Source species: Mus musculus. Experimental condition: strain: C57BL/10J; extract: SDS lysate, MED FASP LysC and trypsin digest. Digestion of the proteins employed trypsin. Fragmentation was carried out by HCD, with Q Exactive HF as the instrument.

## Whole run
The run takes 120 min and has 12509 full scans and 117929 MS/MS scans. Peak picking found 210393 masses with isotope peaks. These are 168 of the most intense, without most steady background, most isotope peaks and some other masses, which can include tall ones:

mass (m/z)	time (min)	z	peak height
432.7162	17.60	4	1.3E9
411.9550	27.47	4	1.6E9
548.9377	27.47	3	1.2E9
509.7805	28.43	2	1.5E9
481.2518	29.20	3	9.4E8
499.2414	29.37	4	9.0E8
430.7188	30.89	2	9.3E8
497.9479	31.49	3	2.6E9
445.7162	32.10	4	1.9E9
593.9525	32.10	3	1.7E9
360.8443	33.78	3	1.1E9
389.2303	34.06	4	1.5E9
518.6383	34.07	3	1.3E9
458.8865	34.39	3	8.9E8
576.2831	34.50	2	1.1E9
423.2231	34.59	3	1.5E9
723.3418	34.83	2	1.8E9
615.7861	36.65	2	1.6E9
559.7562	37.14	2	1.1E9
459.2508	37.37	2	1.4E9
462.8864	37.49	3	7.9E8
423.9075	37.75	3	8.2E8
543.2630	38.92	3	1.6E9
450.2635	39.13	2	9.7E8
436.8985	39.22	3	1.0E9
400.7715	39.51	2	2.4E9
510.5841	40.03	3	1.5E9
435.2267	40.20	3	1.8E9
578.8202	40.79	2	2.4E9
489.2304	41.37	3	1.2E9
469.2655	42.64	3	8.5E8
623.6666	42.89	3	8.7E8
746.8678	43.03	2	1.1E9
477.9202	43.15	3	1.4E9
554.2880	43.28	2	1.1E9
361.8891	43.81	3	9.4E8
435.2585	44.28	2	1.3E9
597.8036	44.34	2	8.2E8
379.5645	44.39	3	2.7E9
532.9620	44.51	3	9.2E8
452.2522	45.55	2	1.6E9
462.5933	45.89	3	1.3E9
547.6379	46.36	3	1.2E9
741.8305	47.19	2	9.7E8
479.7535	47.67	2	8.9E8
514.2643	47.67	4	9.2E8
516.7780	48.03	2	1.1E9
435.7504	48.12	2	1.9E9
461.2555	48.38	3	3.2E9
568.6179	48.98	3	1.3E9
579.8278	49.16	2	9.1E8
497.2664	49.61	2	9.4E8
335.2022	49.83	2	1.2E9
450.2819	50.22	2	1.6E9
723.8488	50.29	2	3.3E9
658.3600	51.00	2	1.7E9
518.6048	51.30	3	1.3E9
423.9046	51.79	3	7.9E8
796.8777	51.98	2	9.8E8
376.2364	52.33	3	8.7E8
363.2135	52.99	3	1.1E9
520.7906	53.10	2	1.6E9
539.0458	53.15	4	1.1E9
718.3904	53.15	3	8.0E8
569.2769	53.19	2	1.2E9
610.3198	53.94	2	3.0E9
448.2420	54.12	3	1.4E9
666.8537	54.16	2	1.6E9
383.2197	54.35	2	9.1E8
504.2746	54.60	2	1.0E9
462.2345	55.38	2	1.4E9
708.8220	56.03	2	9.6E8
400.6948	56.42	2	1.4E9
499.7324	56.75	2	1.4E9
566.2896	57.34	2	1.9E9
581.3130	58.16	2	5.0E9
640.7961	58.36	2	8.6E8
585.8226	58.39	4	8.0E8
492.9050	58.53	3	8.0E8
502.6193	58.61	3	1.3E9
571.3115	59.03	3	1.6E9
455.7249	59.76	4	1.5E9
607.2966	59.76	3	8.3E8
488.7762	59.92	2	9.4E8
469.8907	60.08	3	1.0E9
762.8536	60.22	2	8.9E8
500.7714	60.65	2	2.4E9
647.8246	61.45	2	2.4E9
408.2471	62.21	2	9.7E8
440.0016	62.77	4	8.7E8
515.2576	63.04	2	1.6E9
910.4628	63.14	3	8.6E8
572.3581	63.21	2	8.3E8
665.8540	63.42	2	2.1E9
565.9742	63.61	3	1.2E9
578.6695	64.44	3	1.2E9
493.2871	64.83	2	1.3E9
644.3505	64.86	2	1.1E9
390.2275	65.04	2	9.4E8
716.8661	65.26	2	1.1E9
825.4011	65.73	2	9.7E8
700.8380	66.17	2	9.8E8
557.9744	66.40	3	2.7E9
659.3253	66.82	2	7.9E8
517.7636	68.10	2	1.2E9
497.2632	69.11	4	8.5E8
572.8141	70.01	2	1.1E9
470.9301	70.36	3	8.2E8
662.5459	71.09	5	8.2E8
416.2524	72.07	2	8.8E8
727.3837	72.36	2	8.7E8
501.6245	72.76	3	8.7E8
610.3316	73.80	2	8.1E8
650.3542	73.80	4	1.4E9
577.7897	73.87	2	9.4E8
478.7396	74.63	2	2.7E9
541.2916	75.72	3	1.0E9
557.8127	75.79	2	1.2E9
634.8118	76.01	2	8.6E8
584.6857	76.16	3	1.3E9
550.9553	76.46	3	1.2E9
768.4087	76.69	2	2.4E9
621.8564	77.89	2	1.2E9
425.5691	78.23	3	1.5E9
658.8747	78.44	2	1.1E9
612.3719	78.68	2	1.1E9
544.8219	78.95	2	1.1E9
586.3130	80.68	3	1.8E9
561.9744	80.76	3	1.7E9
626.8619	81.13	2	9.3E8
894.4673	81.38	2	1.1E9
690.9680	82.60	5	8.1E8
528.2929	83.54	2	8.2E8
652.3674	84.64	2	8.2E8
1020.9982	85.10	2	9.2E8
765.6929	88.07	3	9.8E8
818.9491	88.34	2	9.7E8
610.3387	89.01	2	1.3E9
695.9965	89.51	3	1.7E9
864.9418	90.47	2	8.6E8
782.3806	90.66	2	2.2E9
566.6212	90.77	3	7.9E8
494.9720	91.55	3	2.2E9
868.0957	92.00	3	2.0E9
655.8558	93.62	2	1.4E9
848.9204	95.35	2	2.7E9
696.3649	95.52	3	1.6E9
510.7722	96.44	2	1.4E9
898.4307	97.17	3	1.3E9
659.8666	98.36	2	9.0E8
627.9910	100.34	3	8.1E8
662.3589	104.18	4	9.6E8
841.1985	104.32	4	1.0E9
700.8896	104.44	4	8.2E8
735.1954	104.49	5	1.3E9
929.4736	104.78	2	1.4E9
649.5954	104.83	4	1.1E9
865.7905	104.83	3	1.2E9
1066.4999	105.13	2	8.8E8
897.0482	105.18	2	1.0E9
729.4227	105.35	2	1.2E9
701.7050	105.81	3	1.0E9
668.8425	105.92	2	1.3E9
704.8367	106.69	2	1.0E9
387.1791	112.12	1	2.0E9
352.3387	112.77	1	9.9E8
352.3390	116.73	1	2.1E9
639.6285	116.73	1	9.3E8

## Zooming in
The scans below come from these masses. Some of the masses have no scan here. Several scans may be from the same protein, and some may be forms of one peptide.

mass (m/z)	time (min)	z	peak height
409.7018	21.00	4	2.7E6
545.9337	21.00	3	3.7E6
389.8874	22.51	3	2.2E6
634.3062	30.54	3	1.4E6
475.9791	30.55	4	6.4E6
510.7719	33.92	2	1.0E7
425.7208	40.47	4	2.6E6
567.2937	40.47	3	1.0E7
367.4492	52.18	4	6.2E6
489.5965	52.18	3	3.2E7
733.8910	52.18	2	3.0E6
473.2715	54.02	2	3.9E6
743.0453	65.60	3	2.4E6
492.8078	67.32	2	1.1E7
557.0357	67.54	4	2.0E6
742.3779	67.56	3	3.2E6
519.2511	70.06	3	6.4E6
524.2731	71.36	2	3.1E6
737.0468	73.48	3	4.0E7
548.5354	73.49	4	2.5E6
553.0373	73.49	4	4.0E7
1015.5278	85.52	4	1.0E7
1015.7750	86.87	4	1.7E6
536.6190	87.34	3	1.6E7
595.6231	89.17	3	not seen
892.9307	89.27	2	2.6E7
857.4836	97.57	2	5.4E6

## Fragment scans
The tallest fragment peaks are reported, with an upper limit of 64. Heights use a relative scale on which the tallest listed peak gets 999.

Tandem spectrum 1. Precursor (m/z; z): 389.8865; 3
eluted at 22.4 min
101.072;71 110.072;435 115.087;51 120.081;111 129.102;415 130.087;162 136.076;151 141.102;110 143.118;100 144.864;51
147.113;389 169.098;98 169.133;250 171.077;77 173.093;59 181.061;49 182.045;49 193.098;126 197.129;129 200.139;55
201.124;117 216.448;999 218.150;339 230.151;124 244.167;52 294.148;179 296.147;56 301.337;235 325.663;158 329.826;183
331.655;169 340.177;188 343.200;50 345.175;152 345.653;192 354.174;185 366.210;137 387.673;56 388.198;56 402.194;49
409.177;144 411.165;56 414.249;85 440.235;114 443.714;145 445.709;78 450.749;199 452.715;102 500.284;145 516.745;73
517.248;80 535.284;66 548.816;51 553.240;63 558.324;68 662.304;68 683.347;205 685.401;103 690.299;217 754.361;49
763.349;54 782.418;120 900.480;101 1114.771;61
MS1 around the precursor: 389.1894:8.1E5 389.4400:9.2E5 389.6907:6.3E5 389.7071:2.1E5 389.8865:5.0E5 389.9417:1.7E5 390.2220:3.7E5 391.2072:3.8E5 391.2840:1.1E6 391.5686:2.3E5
First choice: APVSQPRVDAK, almost certain, 99%
Assigned peaks: {"y(1)": 147.113, "y(2)": 218.150, "y(6)": 685.401, "y(6)^2": 343.200, "y(8)": 900.480, "y(8)^2": 450.749, "y(9)^2": 500.284, "y(10)^2": 548.816, "y(10)^3": 366.210, "b(2)": 169.098, "y(1)-H2O": 129.102, "y(1)-NH3": 130.087, "y(2)-H2O": 200.139, "y(2)-NH3": 201.124, "a(2)": 141.102, "imm(Q)": 101.072}

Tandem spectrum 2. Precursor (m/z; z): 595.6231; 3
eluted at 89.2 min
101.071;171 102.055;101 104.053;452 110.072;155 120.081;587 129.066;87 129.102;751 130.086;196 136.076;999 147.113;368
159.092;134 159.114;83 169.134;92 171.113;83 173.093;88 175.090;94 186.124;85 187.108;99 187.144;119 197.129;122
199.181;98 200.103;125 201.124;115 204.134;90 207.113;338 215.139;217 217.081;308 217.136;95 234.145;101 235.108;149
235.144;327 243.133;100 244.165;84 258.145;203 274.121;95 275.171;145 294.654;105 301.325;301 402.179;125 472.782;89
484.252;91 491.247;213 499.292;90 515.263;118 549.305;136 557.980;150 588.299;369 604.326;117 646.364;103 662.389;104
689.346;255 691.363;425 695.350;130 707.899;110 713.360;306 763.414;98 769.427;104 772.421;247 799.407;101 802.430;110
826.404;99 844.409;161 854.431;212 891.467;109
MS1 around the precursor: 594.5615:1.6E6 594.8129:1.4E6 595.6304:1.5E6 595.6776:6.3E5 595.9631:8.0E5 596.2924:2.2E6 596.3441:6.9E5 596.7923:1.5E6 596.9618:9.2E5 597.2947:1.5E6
First choice: LTDFGFCAQITPEQSK, highly likely, 90%
Assigned peaks: {"y(1)": 147.113, "y(2)": 234.145, "y(4)": 491.247, "y(5)": 588.299, "y(5)^2": 294.654, "y(6)": 689.346, "y(7)": 802.430, "b(2)": 215.139, "y(1)-H2O": 129.102, "y(1)-NH3": 130.086, "y(3)-NH3^2": 173.093, "b(2)-H2O": 197.129, "a(2)": 187.144, "imm(Q)": 101.071, "imm(E)": 102.055, "imm(F)": 120.081}

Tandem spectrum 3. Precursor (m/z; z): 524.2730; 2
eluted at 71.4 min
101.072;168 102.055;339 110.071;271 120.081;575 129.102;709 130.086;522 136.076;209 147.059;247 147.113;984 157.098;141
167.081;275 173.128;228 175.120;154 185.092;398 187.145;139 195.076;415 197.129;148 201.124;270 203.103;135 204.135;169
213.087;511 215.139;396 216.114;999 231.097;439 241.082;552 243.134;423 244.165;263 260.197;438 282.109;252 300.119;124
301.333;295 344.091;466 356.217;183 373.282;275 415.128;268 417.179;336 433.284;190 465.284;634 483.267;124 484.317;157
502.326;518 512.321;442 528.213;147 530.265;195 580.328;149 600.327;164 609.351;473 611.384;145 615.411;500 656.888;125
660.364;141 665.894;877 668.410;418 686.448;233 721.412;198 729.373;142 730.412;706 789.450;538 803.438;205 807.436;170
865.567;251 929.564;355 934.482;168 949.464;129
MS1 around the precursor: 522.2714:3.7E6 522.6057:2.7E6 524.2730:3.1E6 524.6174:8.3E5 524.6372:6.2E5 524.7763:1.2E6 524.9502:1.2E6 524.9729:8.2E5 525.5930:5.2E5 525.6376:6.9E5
First choice: EECALEIIK, almost certain, 99%
Assigned peaks: {"y(1)": 147.113, "y(2)": 260.197, "y(3)": 373.282, "y(4)": 502.326, "y(5)": 615.411, "y(6)": 686.448, "y(7)": 789.450, "y(1)-H2O": 129.102, "y(1)-NH3": 130.086, "y(4)-H2O": 484.317, "b(2)-H2O": 241.082, "b(3)-H2O": 344.091, "b(4)-H2O": 415.128, "b(5)-H2O": 528.213, "a(1)": 102.055, "a(2)": 231.097, "int(LEI)": 356.217, "int(ECAL)": 417.179}

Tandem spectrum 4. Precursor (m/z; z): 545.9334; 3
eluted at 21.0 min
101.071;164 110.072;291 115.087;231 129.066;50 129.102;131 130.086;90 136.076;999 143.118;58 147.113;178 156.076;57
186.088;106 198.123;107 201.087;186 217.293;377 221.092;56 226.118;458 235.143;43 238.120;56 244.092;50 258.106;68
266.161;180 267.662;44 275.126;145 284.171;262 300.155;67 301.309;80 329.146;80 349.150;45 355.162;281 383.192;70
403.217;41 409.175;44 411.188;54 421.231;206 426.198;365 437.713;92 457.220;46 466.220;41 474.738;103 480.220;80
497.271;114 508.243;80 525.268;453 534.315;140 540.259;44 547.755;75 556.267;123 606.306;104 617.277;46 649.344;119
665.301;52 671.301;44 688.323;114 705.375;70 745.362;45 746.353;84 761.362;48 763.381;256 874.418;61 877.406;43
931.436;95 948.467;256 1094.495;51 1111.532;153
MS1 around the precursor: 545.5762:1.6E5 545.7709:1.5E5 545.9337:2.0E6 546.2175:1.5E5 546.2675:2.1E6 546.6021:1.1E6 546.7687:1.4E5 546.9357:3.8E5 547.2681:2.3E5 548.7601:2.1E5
First choice: PQEAVYGQNDIHHK, almost certain, 99%
Assigned peaks: {"y(1)": 147.113, "y(2)": 284.171, "y(3)": 421.231, "y(4)": 534.315, "y(4)^2": 267.662, "y(5)": 649.344, "y(6)": 763.381, "y(8)": 948.467, "y(8)^2": 474.738, "y(9)": 1111.532, "y(9)^2": 556.267, "b(2)": 226.118, "b(3)": 355.162, "b(4)": 426.198, "b(5)": 525.268, "b(6)": 688.323, "b(7)": 745.362, "y(1)-H2O": 129.102, "y(1)-NH3": 130.086, "y(2)-H2O": 266.161, "y(6)-NH3": 746.353, "y(7)-NH3": 874.418, "y(7)-NH3^2": 437.713, "y(8)-NH3": 931.436, "y(8)-NH3^2": 466.220, "y(9)-NH3": 1094.495, "y(9)-NH3^2": 547.755, "y(13)-NH3^2": 761.362, "b(4)-NH3": 409.175, "b(5)-NH3": 508.243, "b(6)-NH3": 671.301, "a(2)": 198.123, "a(5)": 497.271, "precursor-NH3^3": 540.259, "int(GQ)": 186.088, "int(EA)": 201.087, "int(YG)": 221.092, "int(QE)": 258.106, "int(HH)": 275.126, "int(EAV)": 300.155, "int(QEA)": 329.146, "int(YGQ)": 349.150, "int(NDIH)": 480.220, "imm(Q)": 101.071, "imm(H)": 110.072, "imm(Y)": 136.076}

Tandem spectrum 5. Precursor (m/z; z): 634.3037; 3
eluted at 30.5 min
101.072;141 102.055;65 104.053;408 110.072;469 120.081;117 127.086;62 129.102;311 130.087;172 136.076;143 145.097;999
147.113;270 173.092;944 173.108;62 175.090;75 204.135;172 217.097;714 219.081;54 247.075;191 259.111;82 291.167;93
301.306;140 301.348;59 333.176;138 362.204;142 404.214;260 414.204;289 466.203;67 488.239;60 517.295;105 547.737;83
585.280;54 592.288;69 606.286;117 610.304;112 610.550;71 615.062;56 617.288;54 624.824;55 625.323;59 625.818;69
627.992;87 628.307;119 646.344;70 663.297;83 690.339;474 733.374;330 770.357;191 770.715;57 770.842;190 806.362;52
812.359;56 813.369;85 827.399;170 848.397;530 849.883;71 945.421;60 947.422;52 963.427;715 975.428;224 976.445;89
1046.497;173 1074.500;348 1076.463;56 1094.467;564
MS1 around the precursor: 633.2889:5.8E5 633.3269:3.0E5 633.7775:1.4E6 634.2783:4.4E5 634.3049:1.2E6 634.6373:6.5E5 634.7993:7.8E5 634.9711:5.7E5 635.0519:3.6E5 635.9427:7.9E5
First choice: FYGRNSSYVHGGVDASGK, almost certain, 99%
Assigned peaks: {"y(1)": 147.113, "y(2)": 204.135, "y(3)": 291.167, "y(4)": 362.204, "y(8)": 690.339, "y(9)": 827.399, "y(9)^2": 414.204, "y(17)^3": 585.280, "b(7)": 812.359, "b(8)": 975.428, "b(9)": 1074.500, "b(10)^2": 606.286, "b(12)^2": 663.297, "b(14)^2": 770.357, "y(1)-H2O": 129.102, "y(1)-NH3": 130.087, "y(4)-NH3^2": 173.092, "precursor-H2O^3": 628.307, "imm(H)": 110.072, "imm(F)": 120.081, "imm(Y)": 136.076}

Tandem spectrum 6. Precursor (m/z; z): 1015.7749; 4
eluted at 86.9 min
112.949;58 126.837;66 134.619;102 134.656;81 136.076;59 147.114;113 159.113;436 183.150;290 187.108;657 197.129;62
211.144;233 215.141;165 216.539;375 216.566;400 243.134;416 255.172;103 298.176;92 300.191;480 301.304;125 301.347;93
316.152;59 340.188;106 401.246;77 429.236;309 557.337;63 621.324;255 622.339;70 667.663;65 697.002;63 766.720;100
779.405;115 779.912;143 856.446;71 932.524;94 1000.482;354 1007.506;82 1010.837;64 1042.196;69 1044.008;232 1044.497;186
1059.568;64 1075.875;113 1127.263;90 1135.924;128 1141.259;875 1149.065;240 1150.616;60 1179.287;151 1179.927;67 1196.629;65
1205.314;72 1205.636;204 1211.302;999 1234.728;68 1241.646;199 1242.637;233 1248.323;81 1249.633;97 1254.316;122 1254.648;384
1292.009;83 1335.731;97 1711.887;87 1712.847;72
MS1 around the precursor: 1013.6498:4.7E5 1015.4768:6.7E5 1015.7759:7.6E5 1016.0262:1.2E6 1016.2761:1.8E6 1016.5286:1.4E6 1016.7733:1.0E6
First choice: SVIEPLPVTPTRDVATSPISPTEN(deam)NTTPPDALTRNTEK, more likely than not, 75% / SVIEPLPVTPTRDVATSPISPTENN(deam)TTPPDALTRNTEK, less likely, 10% / another sequence or form, less likely, 15%
Assigned peaks (first sequence): {"y(1)": 147.114, "y(8)": 932.524, "y(11)": 1241.646, "y(11)^2": 621.324, "y(14)^2": 779.405, "y(18)^2": 1000.482, "y(19)^2": 1044.008, "y(21)^2": 1149.065, "y(29)^3": 1042.196, "y(30)^3": 1075.875, "y(32)^3": 1141.259, "y(34)^3": 1211.302, "y(35)^3": 1254.316, "y(36)^3": 1292.009, "b(2)": 187.108, "b(3)": 300.191, "b(4)": 429.236, "b(15)-NH3^2": 779.912, "a(2)": 159.113, "int(PL-CO)": 183.150, "int(PV)": 197.129, "int(PL)": 211.144, "int(LT)": 215.141, "int(IE)": 243.134, "int(PVT)": 298.176, "int(IEP)": 340.188, "y(35)^3 M+1": 1254.648}

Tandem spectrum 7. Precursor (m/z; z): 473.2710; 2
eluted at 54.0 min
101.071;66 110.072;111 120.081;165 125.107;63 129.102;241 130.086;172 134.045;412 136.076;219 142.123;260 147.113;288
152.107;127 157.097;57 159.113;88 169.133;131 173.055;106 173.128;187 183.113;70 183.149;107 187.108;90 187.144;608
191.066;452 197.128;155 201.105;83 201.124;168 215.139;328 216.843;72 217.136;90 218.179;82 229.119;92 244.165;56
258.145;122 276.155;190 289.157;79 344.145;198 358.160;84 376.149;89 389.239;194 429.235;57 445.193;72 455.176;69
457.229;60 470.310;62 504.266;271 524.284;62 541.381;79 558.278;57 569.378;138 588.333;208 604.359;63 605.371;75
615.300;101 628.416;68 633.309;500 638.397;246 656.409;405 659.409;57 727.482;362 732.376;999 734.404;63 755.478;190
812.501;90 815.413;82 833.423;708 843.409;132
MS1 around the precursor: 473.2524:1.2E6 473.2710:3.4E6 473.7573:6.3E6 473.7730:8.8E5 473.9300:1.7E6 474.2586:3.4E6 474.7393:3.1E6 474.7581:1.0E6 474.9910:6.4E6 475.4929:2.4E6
First choice: LRSIVSVGD, almost certain, 99%
Assigned peaks: {"y(1)": 134.045, "y(2)": 191.066, "b(4)": 470.310, "b(5)": 569.378, "b(6)": 656.409, "b(7)": 755.478, "b(8)": 812.501, "y(2)-H2O": 173.055, "b(6)-H2O": 638.397, "a(5)": 541.381, "a(6)": 628.416, "a(7)": 727.482}

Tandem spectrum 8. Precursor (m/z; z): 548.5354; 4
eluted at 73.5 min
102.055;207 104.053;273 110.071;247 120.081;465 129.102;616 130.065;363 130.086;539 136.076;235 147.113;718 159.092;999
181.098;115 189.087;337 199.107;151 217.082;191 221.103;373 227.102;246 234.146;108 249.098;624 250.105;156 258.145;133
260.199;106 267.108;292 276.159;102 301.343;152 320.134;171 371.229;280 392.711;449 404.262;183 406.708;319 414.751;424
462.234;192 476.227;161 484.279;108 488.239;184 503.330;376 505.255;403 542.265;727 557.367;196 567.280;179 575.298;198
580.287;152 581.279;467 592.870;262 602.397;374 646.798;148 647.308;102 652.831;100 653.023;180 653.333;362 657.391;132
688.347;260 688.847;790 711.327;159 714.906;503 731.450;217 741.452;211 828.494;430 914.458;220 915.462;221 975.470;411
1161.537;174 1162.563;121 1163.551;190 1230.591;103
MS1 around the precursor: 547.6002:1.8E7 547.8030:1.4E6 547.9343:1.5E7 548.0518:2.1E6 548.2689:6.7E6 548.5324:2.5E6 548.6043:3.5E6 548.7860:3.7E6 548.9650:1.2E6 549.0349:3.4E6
First choice: RSTMVGT(-h2o)PYWMAPEVVTRK, highly likely, 85% / another sequence or form, less likely, 15%
Assigned peaks: {"y(1)": 147.113, "y(3)": 404.262, "y(4)": 503.330, "y(5)": 602.397, "y(7)": 828.494, "y(7)^2": 414.751, "b(4)": 476.227, "b(5)": 575.298, "b(8)^2": 406.708, "b(9)": 975.470, "b(9)^2": 488.239, "b(10)^2": 581.279, "b(11)^2": 646.798, "y(1)-H2O": 129.102, "y(1)-NH3": 130.086, "y(16)-NH3^2": 915.462, "imm(E)": 102.055, "imm(M)": 104.053, "imm(Y)": 136.076, "imm(W)": 159.092}

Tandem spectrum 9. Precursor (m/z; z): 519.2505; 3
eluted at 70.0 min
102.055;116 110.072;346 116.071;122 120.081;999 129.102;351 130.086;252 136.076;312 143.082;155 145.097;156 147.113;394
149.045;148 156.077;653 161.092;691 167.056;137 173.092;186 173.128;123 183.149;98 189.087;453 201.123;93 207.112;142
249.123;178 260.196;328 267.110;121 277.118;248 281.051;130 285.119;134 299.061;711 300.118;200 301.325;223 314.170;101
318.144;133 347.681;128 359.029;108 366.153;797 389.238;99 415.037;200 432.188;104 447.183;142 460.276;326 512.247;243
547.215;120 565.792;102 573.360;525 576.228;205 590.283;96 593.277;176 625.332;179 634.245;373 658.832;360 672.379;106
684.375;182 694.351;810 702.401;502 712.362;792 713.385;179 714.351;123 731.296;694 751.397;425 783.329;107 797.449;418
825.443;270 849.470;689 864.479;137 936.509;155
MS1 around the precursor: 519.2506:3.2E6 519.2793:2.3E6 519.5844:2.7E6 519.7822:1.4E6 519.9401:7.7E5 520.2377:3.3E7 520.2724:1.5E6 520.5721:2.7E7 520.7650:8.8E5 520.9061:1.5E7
First choice: ERPEISLPSDFEH, almost certain, 99%
Assigned peaks: {"y(1)": 156.077, "y(2)": 285.119, "y(3)": 432.188, "y(4)": 547.215, "y(5)": 634.245, "y(6)": 731.296, "y(6)^2": 366.153, "b(4)": 512.247, "b(5)": 625.332, "b(6)": 712.362, "b(7)": 825.443, "y(2)-H2O": 267.110, "b(6)-H2O": 694.351, "b(6)-H2O^2": 347.681, "a(1)": 102.055, "a(7)": 797.449, "int(PSD)": 300.118, "int(PSDFE)": 576.228, "imm(H)": 110.072, "imm(F)": 120.081}

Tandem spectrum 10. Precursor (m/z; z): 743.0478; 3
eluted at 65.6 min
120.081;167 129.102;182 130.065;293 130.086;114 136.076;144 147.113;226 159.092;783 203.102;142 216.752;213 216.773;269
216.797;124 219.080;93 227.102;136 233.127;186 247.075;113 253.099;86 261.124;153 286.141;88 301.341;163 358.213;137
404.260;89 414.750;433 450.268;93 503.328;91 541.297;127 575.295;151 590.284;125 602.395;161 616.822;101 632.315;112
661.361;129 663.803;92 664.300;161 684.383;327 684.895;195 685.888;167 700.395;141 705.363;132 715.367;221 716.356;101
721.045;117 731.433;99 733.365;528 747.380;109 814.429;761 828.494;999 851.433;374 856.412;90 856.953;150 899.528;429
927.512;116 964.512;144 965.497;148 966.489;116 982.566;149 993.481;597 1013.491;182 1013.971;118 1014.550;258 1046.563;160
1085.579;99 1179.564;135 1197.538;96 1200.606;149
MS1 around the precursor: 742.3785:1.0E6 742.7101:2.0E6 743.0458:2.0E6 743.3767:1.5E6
First choice: RSTMVGTPYWM(ox)APEVVTRK at M+2, almost certain, 99%
Assigned peaks: {"y(1)": 147.113, "y(3)": 404.260, "y(4)": 503.328, "y(5)": 602.395, "y(6)": 731.433, "y(7)": 828.494, "y(7)^2": 414.750, "y(8)": 899.528, "y(8)^2": 450.268, "y(9)": 1046.563, "y(10)^2": 616.822, "b(5)": 575.295, "b(6)": 632.315, "b(7)": 733.365, "b(9)": 993.481, "b(10)": 1179.564, "b(10)^2": 590.284, "b(11)^2": 663.803, "y(1)-H2O": 129.102, "y(1)-NH3": 130.086, "y(9)-CH4SO": 982.566, "precursor-CH4SO^3": 721.045, "int(M(ox)A)": 219.080, "int(PE)": 227.102, "int(PY-CO)": 233.127, "int(PY)": 261.124, "imm(Y)": 136.076, "imm(W)": 159.092, "b(11)^2 M+1": 664.300}

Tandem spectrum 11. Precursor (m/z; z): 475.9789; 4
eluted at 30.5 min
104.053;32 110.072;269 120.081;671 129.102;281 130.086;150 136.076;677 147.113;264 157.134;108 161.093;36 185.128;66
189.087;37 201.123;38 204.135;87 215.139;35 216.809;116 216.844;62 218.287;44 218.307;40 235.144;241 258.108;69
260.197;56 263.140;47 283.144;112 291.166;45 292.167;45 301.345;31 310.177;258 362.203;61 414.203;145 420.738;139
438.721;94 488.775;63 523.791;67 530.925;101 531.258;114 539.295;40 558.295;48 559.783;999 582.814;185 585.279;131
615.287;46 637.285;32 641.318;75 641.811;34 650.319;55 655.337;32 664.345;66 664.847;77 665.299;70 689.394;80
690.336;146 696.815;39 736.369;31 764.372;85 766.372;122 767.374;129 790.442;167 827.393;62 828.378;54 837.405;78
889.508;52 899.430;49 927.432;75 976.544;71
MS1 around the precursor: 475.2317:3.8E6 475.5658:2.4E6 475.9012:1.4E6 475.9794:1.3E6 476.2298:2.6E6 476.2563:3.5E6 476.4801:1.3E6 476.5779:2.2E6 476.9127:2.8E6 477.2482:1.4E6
The same neutral mass as scan 5, at another charge and at about the same time. The peaks in common include scan 5's y(1), y(2), y(3), y(4), y(8), y(9), y(9)^2 and y(17)^3.
First choice: FYGRNSSYVHGGVDASGK, almost certain, 99%
Assigned peaks: {"y(1)": 147.113, "y(2)": 204.135, "y(3)": 291.166, "y(4)": 362.203, "y(8)": 690.336, "y(9)": 827.393, "y(9)^2": 414.203, "y(15)^2": 767.374, "y(16)^3": 530.925, "y(17)^3": 585.279, "y(1)-H2O": 129.102, "y(1)-NH3": 130.086, "a(2)": 283.144, "imm(H)": 110.072, "imm(F)": 120.081, "imm(Y)": 136.076, "y(16)^3 M+1": 531.258}

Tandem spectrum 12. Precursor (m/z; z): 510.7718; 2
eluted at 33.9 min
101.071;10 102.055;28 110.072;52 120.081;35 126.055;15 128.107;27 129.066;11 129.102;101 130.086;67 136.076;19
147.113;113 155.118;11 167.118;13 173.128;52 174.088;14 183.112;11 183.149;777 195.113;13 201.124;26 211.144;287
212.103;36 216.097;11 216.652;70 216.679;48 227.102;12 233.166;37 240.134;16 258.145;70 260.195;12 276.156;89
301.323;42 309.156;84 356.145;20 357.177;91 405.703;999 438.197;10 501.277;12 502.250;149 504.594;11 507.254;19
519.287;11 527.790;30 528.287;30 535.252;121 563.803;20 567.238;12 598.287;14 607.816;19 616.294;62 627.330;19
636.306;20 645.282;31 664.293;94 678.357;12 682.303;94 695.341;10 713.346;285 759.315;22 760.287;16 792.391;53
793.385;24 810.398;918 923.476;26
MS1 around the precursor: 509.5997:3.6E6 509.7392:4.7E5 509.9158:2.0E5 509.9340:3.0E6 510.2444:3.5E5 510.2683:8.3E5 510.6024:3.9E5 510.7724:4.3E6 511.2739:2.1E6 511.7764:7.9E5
First choice: PLPPNPEEK, almost certain, 99%
Assigned peaks: {"y(1)": 147.113, "y(2)": 276.156, "y(4)": 502.250, "y(5)": 616.294, "y(6)": 713.346, "y(6)^2": 357.177, "y(7)": 810.398, "y(7)^2": 405.703, "y(8)": 923.476, "b(2)": 211.144, "b(5)": 519.287, "y(1)-H2O": 129.102, "y(1)-NH3": 130.086, "y(2)-H2O": 258.145, "y(5)-H2O": 598.287, "y(6)-H2O": 695.341, "y(7)-H2O": 792.391, "b(5)-H2O": 501.277, "a(2)": 183.149, "int(PP-CO)": 167.118, "int(PP)": 195.113, "int(PN)": 212.103, "int(PE)": 227.102, "int(PPN)": 309.156, "int(PEE)": 356.145, "int(PNPE)": 438.197, "int(PPNPE)": 535.252, "int(PNPEE)": 567.238, "int(PPNPEE)": 664.293, "imm(E)": 102.055}

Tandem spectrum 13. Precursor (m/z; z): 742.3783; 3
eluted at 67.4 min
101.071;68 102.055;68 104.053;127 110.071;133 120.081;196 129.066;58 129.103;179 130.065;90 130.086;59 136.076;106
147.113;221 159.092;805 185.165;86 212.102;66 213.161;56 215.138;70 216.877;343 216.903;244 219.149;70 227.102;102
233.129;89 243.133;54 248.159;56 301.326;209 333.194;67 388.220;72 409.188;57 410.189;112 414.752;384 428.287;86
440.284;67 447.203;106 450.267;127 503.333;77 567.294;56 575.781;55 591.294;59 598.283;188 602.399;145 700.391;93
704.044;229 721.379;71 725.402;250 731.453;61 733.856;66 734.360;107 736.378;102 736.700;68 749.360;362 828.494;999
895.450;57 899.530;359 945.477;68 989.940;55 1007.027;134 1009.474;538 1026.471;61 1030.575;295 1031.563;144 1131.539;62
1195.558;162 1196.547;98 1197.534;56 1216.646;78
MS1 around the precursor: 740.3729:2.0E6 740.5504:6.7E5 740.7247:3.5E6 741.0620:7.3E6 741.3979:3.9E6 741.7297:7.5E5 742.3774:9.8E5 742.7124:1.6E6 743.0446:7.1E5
Against scan 8, the neutral mass is about 34.00 Da heavier. The peaks in common include that scan's y(1), y(4), y(5), y(7) and y(7)^2. Moved by the same mass, divided by the ion's charge: scan 8's b(9) to 1009.474, b(10)^2 to 598.283.
First choice: RSTM(ox)VGTPYWMAPEVVTRK, almost certain, 99%
Assigned peaks: {"y(1)": 147.113, "y(4)": 503.333, "y(5)": 602.399, "y(6)": 731.453, "y(7)": 828.494, "y(7)^2": 414.752, "y(8)": 899.530, "y(8)^2": 450.267, "y(9)": 1030.575, "y(10)": 1216.646, "b(5)": 591.294, "b(7)": 749.360, "b(9)": 1009.474, "b(10)": 1195.558, "b(10)^2": 598.283, "y(1)-H2O": 129.103, "y(1)-NH3": 130.086, "b(9)-CH4SO": 945.477, "precursor-H2O^3": 736.378, "precursor-NH3^3": 736.700, "int(PE)": 227.102, "int(PYW)": 447.203, "imm(E)": 102.055, "imm(M)": 104.053, "imm(Y)": 136.076, "imm(W)": 159.092}

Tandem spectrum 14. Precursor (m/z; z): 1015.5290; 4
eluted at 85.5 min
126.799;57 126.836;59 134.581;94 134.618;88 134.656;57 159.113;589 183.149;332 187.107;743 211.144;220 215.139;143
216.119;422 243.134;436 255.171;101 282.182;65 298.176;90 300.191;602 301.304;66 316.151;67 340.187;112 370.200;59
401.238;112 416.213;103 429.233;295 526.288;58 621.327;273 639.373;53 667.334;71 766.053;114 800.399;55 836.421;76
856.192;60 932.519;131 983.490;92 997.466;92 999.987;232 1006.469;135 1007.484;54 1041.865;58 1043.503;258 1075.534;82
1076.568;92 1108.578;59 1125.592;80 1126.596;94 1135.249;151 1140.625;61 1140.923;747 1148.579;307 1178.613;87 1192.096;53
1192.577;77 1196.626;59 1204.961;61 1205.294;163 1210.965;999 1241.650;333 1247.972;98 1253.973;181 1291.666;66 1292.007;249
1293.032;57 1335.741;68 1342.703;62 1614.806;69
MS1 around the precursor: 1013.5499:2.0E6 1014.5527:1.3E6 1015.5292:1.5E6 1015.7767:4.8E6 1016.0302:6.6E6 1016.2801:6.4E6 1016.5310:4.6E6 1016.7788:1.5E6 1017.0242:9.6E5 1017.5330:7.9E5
First choice: SVIEPLPVTPTRDVATSPISPTENNTTPPDALTRNTEK, highly likely, 90%
Assigned peaks: {"y(8)": 932.519, "y(11)": 1241.650, "y(11)^2": 621.327, "y(12)": 1342.703, "y(15)^2": 836.421, "y(18)^2": 999.987, "y(19)^2": 1043.503, "y(21)^2": 1148.579, "y(21)^3": 766.053, "y(22)^2": 1192.096, "y(29)^3": 1041.865, "y(30)^3": 1075.534, "y(31)^3": 1108.578, "y(32)^3": 1140.923, "y(33)^3": 1178.613, "y(34)^3": 1210.965, "y(35)^3": 1253.973, "y(36)^3": 1291.666, "b(2)": 187.107, "b(3)": 300.191, "b(4)": 429.233, "b(5)": 526.288, "b(6)": 639.373, "y(10)-H2O": 1126.596, "b(3)-H2O": 282.182, "a(2)": 159.113, "a(4)": 401.238, "int(PL-CO)": 183.149, "int(PL)": 211.144, "int(LT)": 215.139, "int(IE)": 243.134, "int(PVT)": 298.176, "int(IEP)": 340.187, "y(36)^3 M+1": 1292.007}

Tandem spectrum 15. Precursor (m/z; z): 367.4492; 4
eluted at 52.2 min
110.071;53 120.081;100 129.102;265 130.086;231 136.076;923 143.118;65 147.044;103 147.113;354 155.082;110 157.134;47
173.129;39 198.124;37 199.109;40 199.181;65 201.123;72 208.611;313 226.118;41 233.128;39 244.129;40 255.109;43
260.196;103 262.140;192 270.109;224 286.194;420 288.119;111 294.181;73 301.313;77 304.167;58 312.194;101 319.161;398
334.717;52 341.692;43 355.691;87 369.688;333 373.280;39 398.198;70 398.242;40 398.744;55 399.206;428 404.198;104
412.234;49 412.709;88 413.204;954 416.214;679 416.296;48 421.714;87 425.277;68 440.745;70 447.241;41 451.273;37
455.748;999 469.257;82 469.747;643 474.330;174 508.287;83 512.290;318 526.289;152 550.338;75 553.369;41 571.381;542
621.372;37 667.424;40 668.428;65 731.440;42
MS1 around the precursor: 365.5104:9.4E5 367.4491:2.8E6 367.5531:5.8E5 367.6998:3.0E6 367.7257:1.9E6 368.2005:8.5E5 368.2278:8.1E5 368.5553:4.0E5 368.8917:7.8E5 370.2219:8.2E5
First choice: DRFYRSILPGDK, almost certain, 99%
Assigned peaks: {"y(1)": 147.113, "y(2)": 262.140, "y(3)": 319.161, "y(4)": 416.214, "y(4)^2": 208.611, "b(5)^2": 369.688, "b(6)^2": 413.204, "b(7)^2": 469.747, "b(8)^2": 526.289, "y(1)-H2O": 129.102, "y(1)-NH3": 130.086, "y(2)-H2O": 244.129, "b(2)-NH3": 255.109, "b(6)-H2O^2": 404.198, "int(PG)": 155.082, "int(SI-CO)": 173.129, "int(SI)": 201.123, "int(PGD)": 270.109, "imm(F)": 120.081, "imm(Y)": 136.076}

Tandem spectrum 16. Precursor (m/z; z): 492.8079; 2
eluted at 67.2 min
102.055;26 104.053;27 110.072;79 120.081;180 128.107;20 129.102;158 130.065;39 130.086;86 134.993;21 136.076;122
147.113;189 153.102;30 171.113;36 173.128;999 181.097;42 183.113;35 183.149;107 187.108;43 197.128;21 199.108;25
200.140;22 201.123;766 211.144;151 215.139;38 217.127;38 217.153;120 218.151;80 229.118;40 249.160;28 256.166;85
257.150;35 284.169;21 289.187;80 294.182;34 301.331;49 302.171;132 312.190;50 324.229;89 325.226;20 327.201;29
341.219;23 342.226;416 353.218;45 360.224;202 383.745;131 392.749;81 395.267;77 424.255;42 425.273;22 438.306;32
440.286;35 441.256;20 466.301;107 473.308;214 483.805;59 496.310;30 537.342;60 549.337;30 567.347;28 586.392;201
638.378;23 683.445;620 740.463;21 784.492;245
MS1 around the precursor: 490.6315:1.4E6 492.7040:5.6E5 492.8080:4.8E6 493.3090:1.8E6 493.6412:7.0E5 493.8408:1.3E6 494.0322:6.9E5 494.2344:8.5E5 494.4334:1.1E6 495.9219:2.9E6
First choice: SLTPLIAAAK, almost certain, 99%
Assigned peaks: {"y(1)": 147.113, "y(2)": 218.151, "y(3)": 289.187, "y(4)": 360.224, "y(5)": 473.308, "y(6)": 586.392, "y(7)": 683.445, "y(7)^2": 342.226, "y(8)": 784.492, "y(8)^2": 392.749, "b(2)": 201.123, "b(3)": 302.171, "y(1)-H2O": 129.102, "y(1)-NH3": 130.086, "y(2)-H2O": 200.140, "y(8)-H2O^2": 383.745, "y(9)-H2O^2": 440.286, "b(2)-H2O": 183.113, "a(2)": 173.128, "precursor-H2O^2": 483.805, "int(TP-CO)": 171.113, "int(TP-H2O)": 181.097, "int(PL-CO)": 183.149, "int(LT-H2O)": 197.128, "int(TP)": 199.108, "int(PL)": 211.144, "int(LT)": 215.139, "int(IAA)": 256.166, "int(LTP-H2O)": 294.182, "int(LTP)": 312.190, "int(PLI)": 324.229, "int(IAAA)": 327.201, "int(PLIA)": 395.267, "int(LTPL)": 425.273, "int(PLIAA)": 466.301, "int(PLIAAA)": 537.342}

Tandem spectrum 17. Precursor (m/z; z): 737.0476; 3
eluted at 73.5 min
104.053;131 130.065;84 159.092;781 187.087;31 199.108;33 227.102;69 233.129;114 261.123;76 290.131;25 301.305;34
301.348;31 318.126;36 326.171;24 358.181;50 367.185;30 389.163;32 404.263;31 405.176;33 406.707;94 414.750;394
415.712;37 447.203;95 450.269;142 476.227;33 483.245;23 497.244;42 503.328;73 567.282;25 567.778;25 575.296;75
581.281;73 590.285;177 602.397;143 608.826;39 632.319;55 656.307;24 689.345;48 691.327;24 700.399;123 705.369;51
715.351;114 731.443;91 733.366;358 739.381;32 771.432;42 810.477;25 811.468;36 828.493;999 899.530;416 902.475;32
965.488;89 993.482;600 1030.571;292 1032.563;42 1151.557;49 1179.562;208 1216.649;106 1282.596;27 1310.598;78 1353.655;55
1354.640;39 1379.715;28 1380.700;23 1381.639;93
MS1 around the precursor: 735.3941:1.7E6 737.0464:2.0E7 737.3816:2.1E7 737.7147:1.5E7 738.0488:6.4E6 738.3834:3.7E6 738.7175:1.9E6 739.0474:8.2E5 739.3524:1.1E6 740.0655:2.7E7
Against scan 13, the neutral mass is about 15.99 Da lighter. The peaks in common include that scan's y(5), y(6), y(7), y(7)^2, y(8), y(8)^2, y(9) and y(10). Moved by the same mass, divided by the ion's charge: scan 13's b(5) to 575.296, b(7) to 733.366, b(9) to 993.482, b(10) to 1179.562, b(10)^2 to 590.285.
First choice: RSTMVGTPYWMAPEVVTRK, almost certain, 99%
Assigned peaks: {"y(3)": 404.263, "y(4)": 503.328, "y(5)": 602.397, "y(6)": 731.443, "y(7)": 828.493, "y(7)^2": 414.750, "y(8)": 899.530, "y(8)^2": 450.269, "y(9)": 1030.571, "y(10)": 1216.649, "y(10)^2": 608.826, "y(11)": 1379.715, "b(4)": 476.227, "b(5)": 575.296, "b(6)": 632.319, "b(7)": 733.366, "b(7)^2": 367.185, "b(8)^2": 415.712, "b(9)": 993.482, "b(9)^2": 497.244, "b(10)": 1179.562, "b(10)^2": 590.285, "b(11)": 1310.598, "b(12)": 1381.639, "b(12)^2": 691.327, "y(7)-H2O": 810.477, "y(7)-NH3": 811.468, "b(7)-H2O": 715.351, "b(7)-H2O^2": 358.181, "b(8)-H2O^2": 406.707, "b(10)-H2O^2": 581.281, "a(7)": 705.369, "a(9)": 965.488, "int(TP)": 199.108, "int(PE)": 227.102, "int(PY-CO)": 233.129, "int(PY)": 261.123, "int(WM-CO)": 290.131, "int(WM)": 318.126, "int(PEV)": 326.171, "int(WMA)": 389.163, "int(PYW)": 447.203, "imm(M)": 104.053, "imm(W)": 159.092}

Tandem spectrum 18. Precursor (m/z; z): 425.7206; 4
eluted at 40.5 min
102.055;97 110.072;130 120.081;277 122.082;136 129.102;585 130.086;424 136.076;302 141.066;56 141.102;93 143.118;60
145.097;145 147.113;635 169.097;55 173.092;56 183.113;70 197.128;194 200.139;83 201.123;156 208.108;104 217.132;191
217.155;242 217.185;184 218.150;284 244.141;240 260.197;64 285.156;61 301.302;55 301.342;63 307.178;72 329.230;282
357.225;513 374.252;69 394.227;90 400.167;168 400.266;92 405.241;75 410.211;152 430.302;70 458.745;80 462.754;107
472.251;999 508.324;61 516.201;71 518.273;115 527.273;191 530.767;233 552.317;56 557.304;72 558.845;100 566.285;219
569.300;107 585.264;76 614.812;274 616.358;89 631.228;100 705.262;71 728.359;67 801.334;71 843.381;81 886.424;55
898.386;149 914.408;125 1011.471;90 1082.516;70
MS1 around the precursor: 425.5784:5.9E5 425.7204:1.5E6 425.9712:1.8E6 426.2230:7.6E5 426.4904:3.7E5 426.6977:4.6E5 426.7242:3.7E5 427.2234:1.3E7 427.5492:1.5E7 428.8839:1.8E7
First choice: RSLDPADERDDVLAK, almost certain, 99%
Assigned peaks: {"y(1)": 147.113, "y(2)": 218.150, "y(4)": 430.302, "y(9)^2": 530.767, "y(10)^2": 566.285, "y(11)^2": 614.812, "y(11)^3": 410.211, "b(2)": 244.141, "b(3)": 357.225, "b(4)": 472.251, "b(5)": 569.300, "b(5)^2": 285.156, "y(1)-H2O": 129.102, "y(1)-NH3": 130.086, "y(2)-H2O": 200.139, "y(2)-NH3": 201.123, "a(3)": 329.230, "int(PA-CO)": 141.102, "int(PA)": 169.097, "imm(E)": 102.055}

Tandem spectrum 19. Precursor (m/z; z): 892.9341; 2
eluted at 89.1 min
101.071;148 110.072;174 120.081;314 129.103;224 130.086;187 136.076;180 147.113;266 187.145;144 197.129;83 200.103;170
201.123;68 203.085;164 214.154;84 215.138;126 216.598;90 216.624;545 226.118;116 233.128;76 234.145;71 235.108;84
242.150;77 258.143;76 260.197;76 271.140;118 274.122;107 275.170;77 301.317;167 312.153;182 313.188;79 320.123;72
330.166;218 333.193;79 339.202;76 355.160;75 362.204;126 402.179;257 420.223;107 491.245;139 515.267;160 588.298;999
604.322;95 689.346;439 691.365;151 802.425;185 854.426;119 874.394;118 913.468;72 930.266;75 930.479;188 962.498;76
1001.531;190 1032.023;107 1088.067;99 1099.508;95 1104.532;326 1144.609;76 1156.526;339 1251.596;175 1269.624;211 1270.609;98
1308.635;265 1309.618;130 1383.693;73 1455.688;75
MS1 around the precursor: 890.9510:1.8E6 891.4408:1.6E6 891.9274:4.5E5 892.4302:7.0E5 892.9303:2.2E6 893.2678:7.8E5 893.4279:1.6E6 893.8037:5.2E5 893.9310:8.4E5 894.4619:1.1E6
Same neutral mass as scan 2, at another charge and at about the same time. Recurring here: that scan's b(2), y(1), y(2), y(4), y(5), y(6) and y(7).
First choice: LTDFGFCAQITPEQSK, almost certain, 99%
Assigned peaks: {"y(1)": 147.113, "y(2)": 234.145, "y(3)": 362.204, "y(4)": 491.245, "y(5)": 588.298, "y(6)": 689.346, "y(7)": 802.425, "y(8)": 930.479, "y(9)": 1001.531, "y(10)": 1104.532, "y(11)": 1251.596, "y(12)": 1308.635, "y(13)": 1455.688, "b(2)": 215.138, "b(3)": 330.166, "y(1)-H2O": 129.103, "y(1)-NH3": 130.086, "y(8)-NH3": 913.468, "b(2)-H2O": 197.129, "b(3)-H2O": 312.153, "a(2)": 187.145, "int(AQ)": 200.103, "int(QI-CO)": 214.154, "int(QI)": 242.150, "int(AQI)": 313.188, "int(DFG)": 320.123, "int(PEQ)": 355.160, "imm(Q)": 101.071, "imm(F)": 120.081}

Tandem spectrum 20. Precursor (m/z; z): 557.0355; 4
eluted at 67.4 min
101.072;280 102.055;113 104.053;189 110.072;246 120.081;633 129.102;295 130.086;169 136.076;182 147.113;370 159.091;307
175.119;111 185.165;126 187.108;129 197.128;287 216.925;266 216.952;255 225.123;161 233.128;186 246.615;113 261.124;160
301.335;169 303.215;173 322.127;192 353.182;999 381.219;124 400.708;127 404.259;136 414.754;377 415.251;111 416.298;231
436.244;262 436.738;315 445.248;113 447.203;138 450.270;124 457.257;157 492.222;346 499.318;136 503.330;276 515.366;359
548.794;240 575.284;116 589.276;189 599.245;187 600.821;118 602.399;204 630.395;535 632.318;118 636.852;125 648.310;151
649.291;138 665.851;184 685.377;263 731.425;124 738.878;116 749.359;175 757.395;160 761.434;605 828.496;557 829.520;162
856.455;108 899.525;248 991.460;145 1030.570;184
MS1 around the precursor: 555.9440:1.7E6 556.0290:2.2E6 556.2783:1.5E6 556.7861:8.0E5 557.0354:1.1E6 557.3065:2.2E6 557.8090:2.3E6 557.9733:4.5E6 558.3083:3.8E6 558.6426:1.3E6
Same neutral mass as scan 13, in a different charge state and at about the same time. Shared peaks include that scan's y(1), y(4), y(5), y(7), y(7)^2, y(8), y(8)^2 and y(9).
First choice: RSTM(ox)VGTPYWMAPEVVTRK, almost certain, 99%
Assigned peaks: {"y(1)": 147.113, "y(2)": 303.215, "y(3)": 404.259, "y(4)": 503.330, "y(5)": 602.399, "y(7)": 828.496, "y(7)^2": 414.754, "y(8)": 899.525, "y(8)^2": 450.270, "y(9)": 1030.570, "y(12)^2": 738.878, "b(4)": 492.222, "b(4)^2": 246.615, "b(6)": 648.310, "b(7)": 749.359, "y(1)-H2O": 129.102, "y(1)-NH3": 130.086, "b(9)-H2O": 991.460, "b(10)-H2O^2": 589.276, "int(PYW)": 447.203, "imm(E)": 102.055, "imm(M)": 104.053, "imm(Y)": 136.076, "imm(W)": 159.091}

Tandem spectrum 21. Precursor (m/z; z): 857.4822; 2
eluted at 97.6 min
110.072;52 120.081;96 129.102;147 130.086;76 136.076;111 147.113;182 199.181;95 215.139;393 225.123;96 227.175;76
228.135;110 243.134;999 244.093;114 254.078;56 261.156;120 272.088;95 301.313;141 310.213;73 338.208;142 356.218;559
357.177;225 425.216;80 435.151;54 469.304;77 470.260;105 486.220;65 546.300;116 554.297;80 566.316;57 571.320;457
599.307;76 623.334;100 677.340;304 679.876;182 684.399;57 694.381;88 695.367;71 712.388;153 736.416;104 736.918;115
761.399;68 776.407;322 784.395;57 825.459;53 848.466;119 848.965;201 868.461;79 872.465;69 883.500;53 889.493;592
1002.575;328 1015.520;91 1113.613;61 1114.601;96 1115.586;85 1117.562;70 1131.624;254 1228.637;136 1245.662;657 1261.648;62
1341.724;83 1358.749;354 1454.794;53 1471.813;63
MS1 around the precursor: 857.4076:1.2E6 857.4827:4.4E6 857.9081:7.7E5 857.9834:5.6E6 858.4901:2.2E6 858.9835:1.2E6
First choice: ELIINEILVMRENK, almost certain, 99%
Assigned peaks: {"y(1)": 147.113, "y(2)": 261.156, "y(4)": 546.300, "y(5)": 677.340, "y(6)": 776.407, "y(7)": 889.493, "y(8)": 1002.575, "y(9)": 1131.624, "y(9)^2": 566.316, "y(10)": 1245.662, "y(10)^2": 623.334, "y(11)": 1358.749, "y(11)^2": 679.876, "y(12)^2": 736.416, "b(2)": 243.134, "b(3)": 356.218, "b(4)": 469.304, "b(6)": 712.388, "y(1)-H2O": 129.102, "y(1)-NH3": 130.086, "y(7)-NH3": 872.465, "y(9)-H2O": 1113.613, "y(9)-NH3": 1114.601, "y(10)-NH3": 1228.637, "y(11)-NH3": 1341.724, "y(12)-NH3": 1454.794, "b(2)-H2O": 225.123, "b(3)-H2O": 338.208, "b(6)-H2O": 694.381, "b(6)-NH3": 695.367, "a(2)": 215.139, "precursor-NH3^2": 848.965, "int(LI-CO)": 199.181, "int(LI)": 227.175, "int(IN)": 228.135, "int(NE)": 244.093, "int(INE)": 357.177, "int(IINE)": 470.260, "y(12)^2 M+1": 736.918}

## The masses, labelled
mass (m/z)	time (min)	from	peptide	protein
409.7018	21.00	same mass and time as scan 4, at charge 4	PQEAVYGQNDIHHK	G3bp2
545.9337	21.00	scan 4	PQEAVYGQNDIHHK	G3bp2
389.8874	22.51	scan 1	APVSQPRVDAK	G3bp2
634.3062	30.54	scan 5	FYGRNSSYVHGGVDASGK	G3bp2
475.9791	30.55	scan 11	FYGRNSSYVHGGVDASGK	G3bp2
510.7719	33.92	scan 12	PLPPNPEEK	Pak1
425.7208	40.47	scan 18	RSLDPADERDDVLAK	Gatad2b
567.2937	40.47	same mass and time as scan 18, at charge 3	RSLDPADERDDVLAK	Gatad2b
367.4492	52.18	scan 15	DRFYRSILPGDK	Pak1
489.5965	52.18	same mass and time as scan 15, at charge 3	DRFYRSILPGDK	Pak1
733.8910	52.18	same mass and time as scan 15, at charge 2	DRFYRSILPGDK	Pak1
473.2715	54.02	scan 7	LRSIVSVGD	Pak1 (or a close relative)
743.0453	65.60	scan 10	RSTMVGTPYWM(ox)APEVVTRK at M+2	Pak1 (or a close relative)
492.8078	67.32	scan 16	SLTPLIAAAK	a variant or close relative of Pak1
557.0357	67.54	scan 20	RSTM(ox)VGTPYWMAPEVVTRK	Pak1 (or a close relative)
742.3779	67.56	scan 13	RSTM(ox)VGTPYWMAPEVVTRK	Pak1 (or a close relative)
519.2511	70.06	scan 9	ERPEISLPSDFEH	Pak1 (or a close relative)
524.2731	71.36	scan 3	EECALEIIK	Hsd11b1
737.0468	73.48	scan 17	RSTMVGTPYWMAPEVVTRK	Pak1 (or a close relative)
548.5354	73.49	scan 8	RSTMVGT(-h2o)PYWMAPEVVTRK	Pak1 (or a close relative)
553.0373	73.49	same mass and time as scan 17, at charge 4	RSTMVGTPYWMAPEVVTRK	Pak1 (or a close relative)
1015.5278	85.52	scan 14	SVIEPLPVTPTRDVATSPISPTENNTTPPDALTRNTEK	Pak1
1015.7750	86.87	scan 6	SVIEPLPVTPTRDVATSPISPTEN(deam)NTTPPDALTRNTEK (site uncertain)	Pak1
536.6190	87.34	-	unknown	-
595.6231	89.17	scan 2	LTDFGFCAQITPEQSK	Pak1 (or a close relative)
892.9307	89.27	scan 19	LTDFGFCAQITPEQSK	Pak1 (or a close relative)
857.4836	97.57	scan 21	ELIINEILVMRENK	Pak1 (or a close relative)

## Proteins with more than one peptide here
- Scans 1, 4, 5 and 11: 3 peptides of Ras GTPase-activating protein-binding protein 2 (G3bp2, P97379). These scans cover residues 33-64 and 271-281 of its 482 residues.
- Scans 2, 6, 7, 8, 9, 10, 12, 13, 14, 15, 16, 17, 19, 20 and 21: 9 peptides of Serine/threonine-protein kinase PAK 1 (Pak1, O88643) or of its close relatives.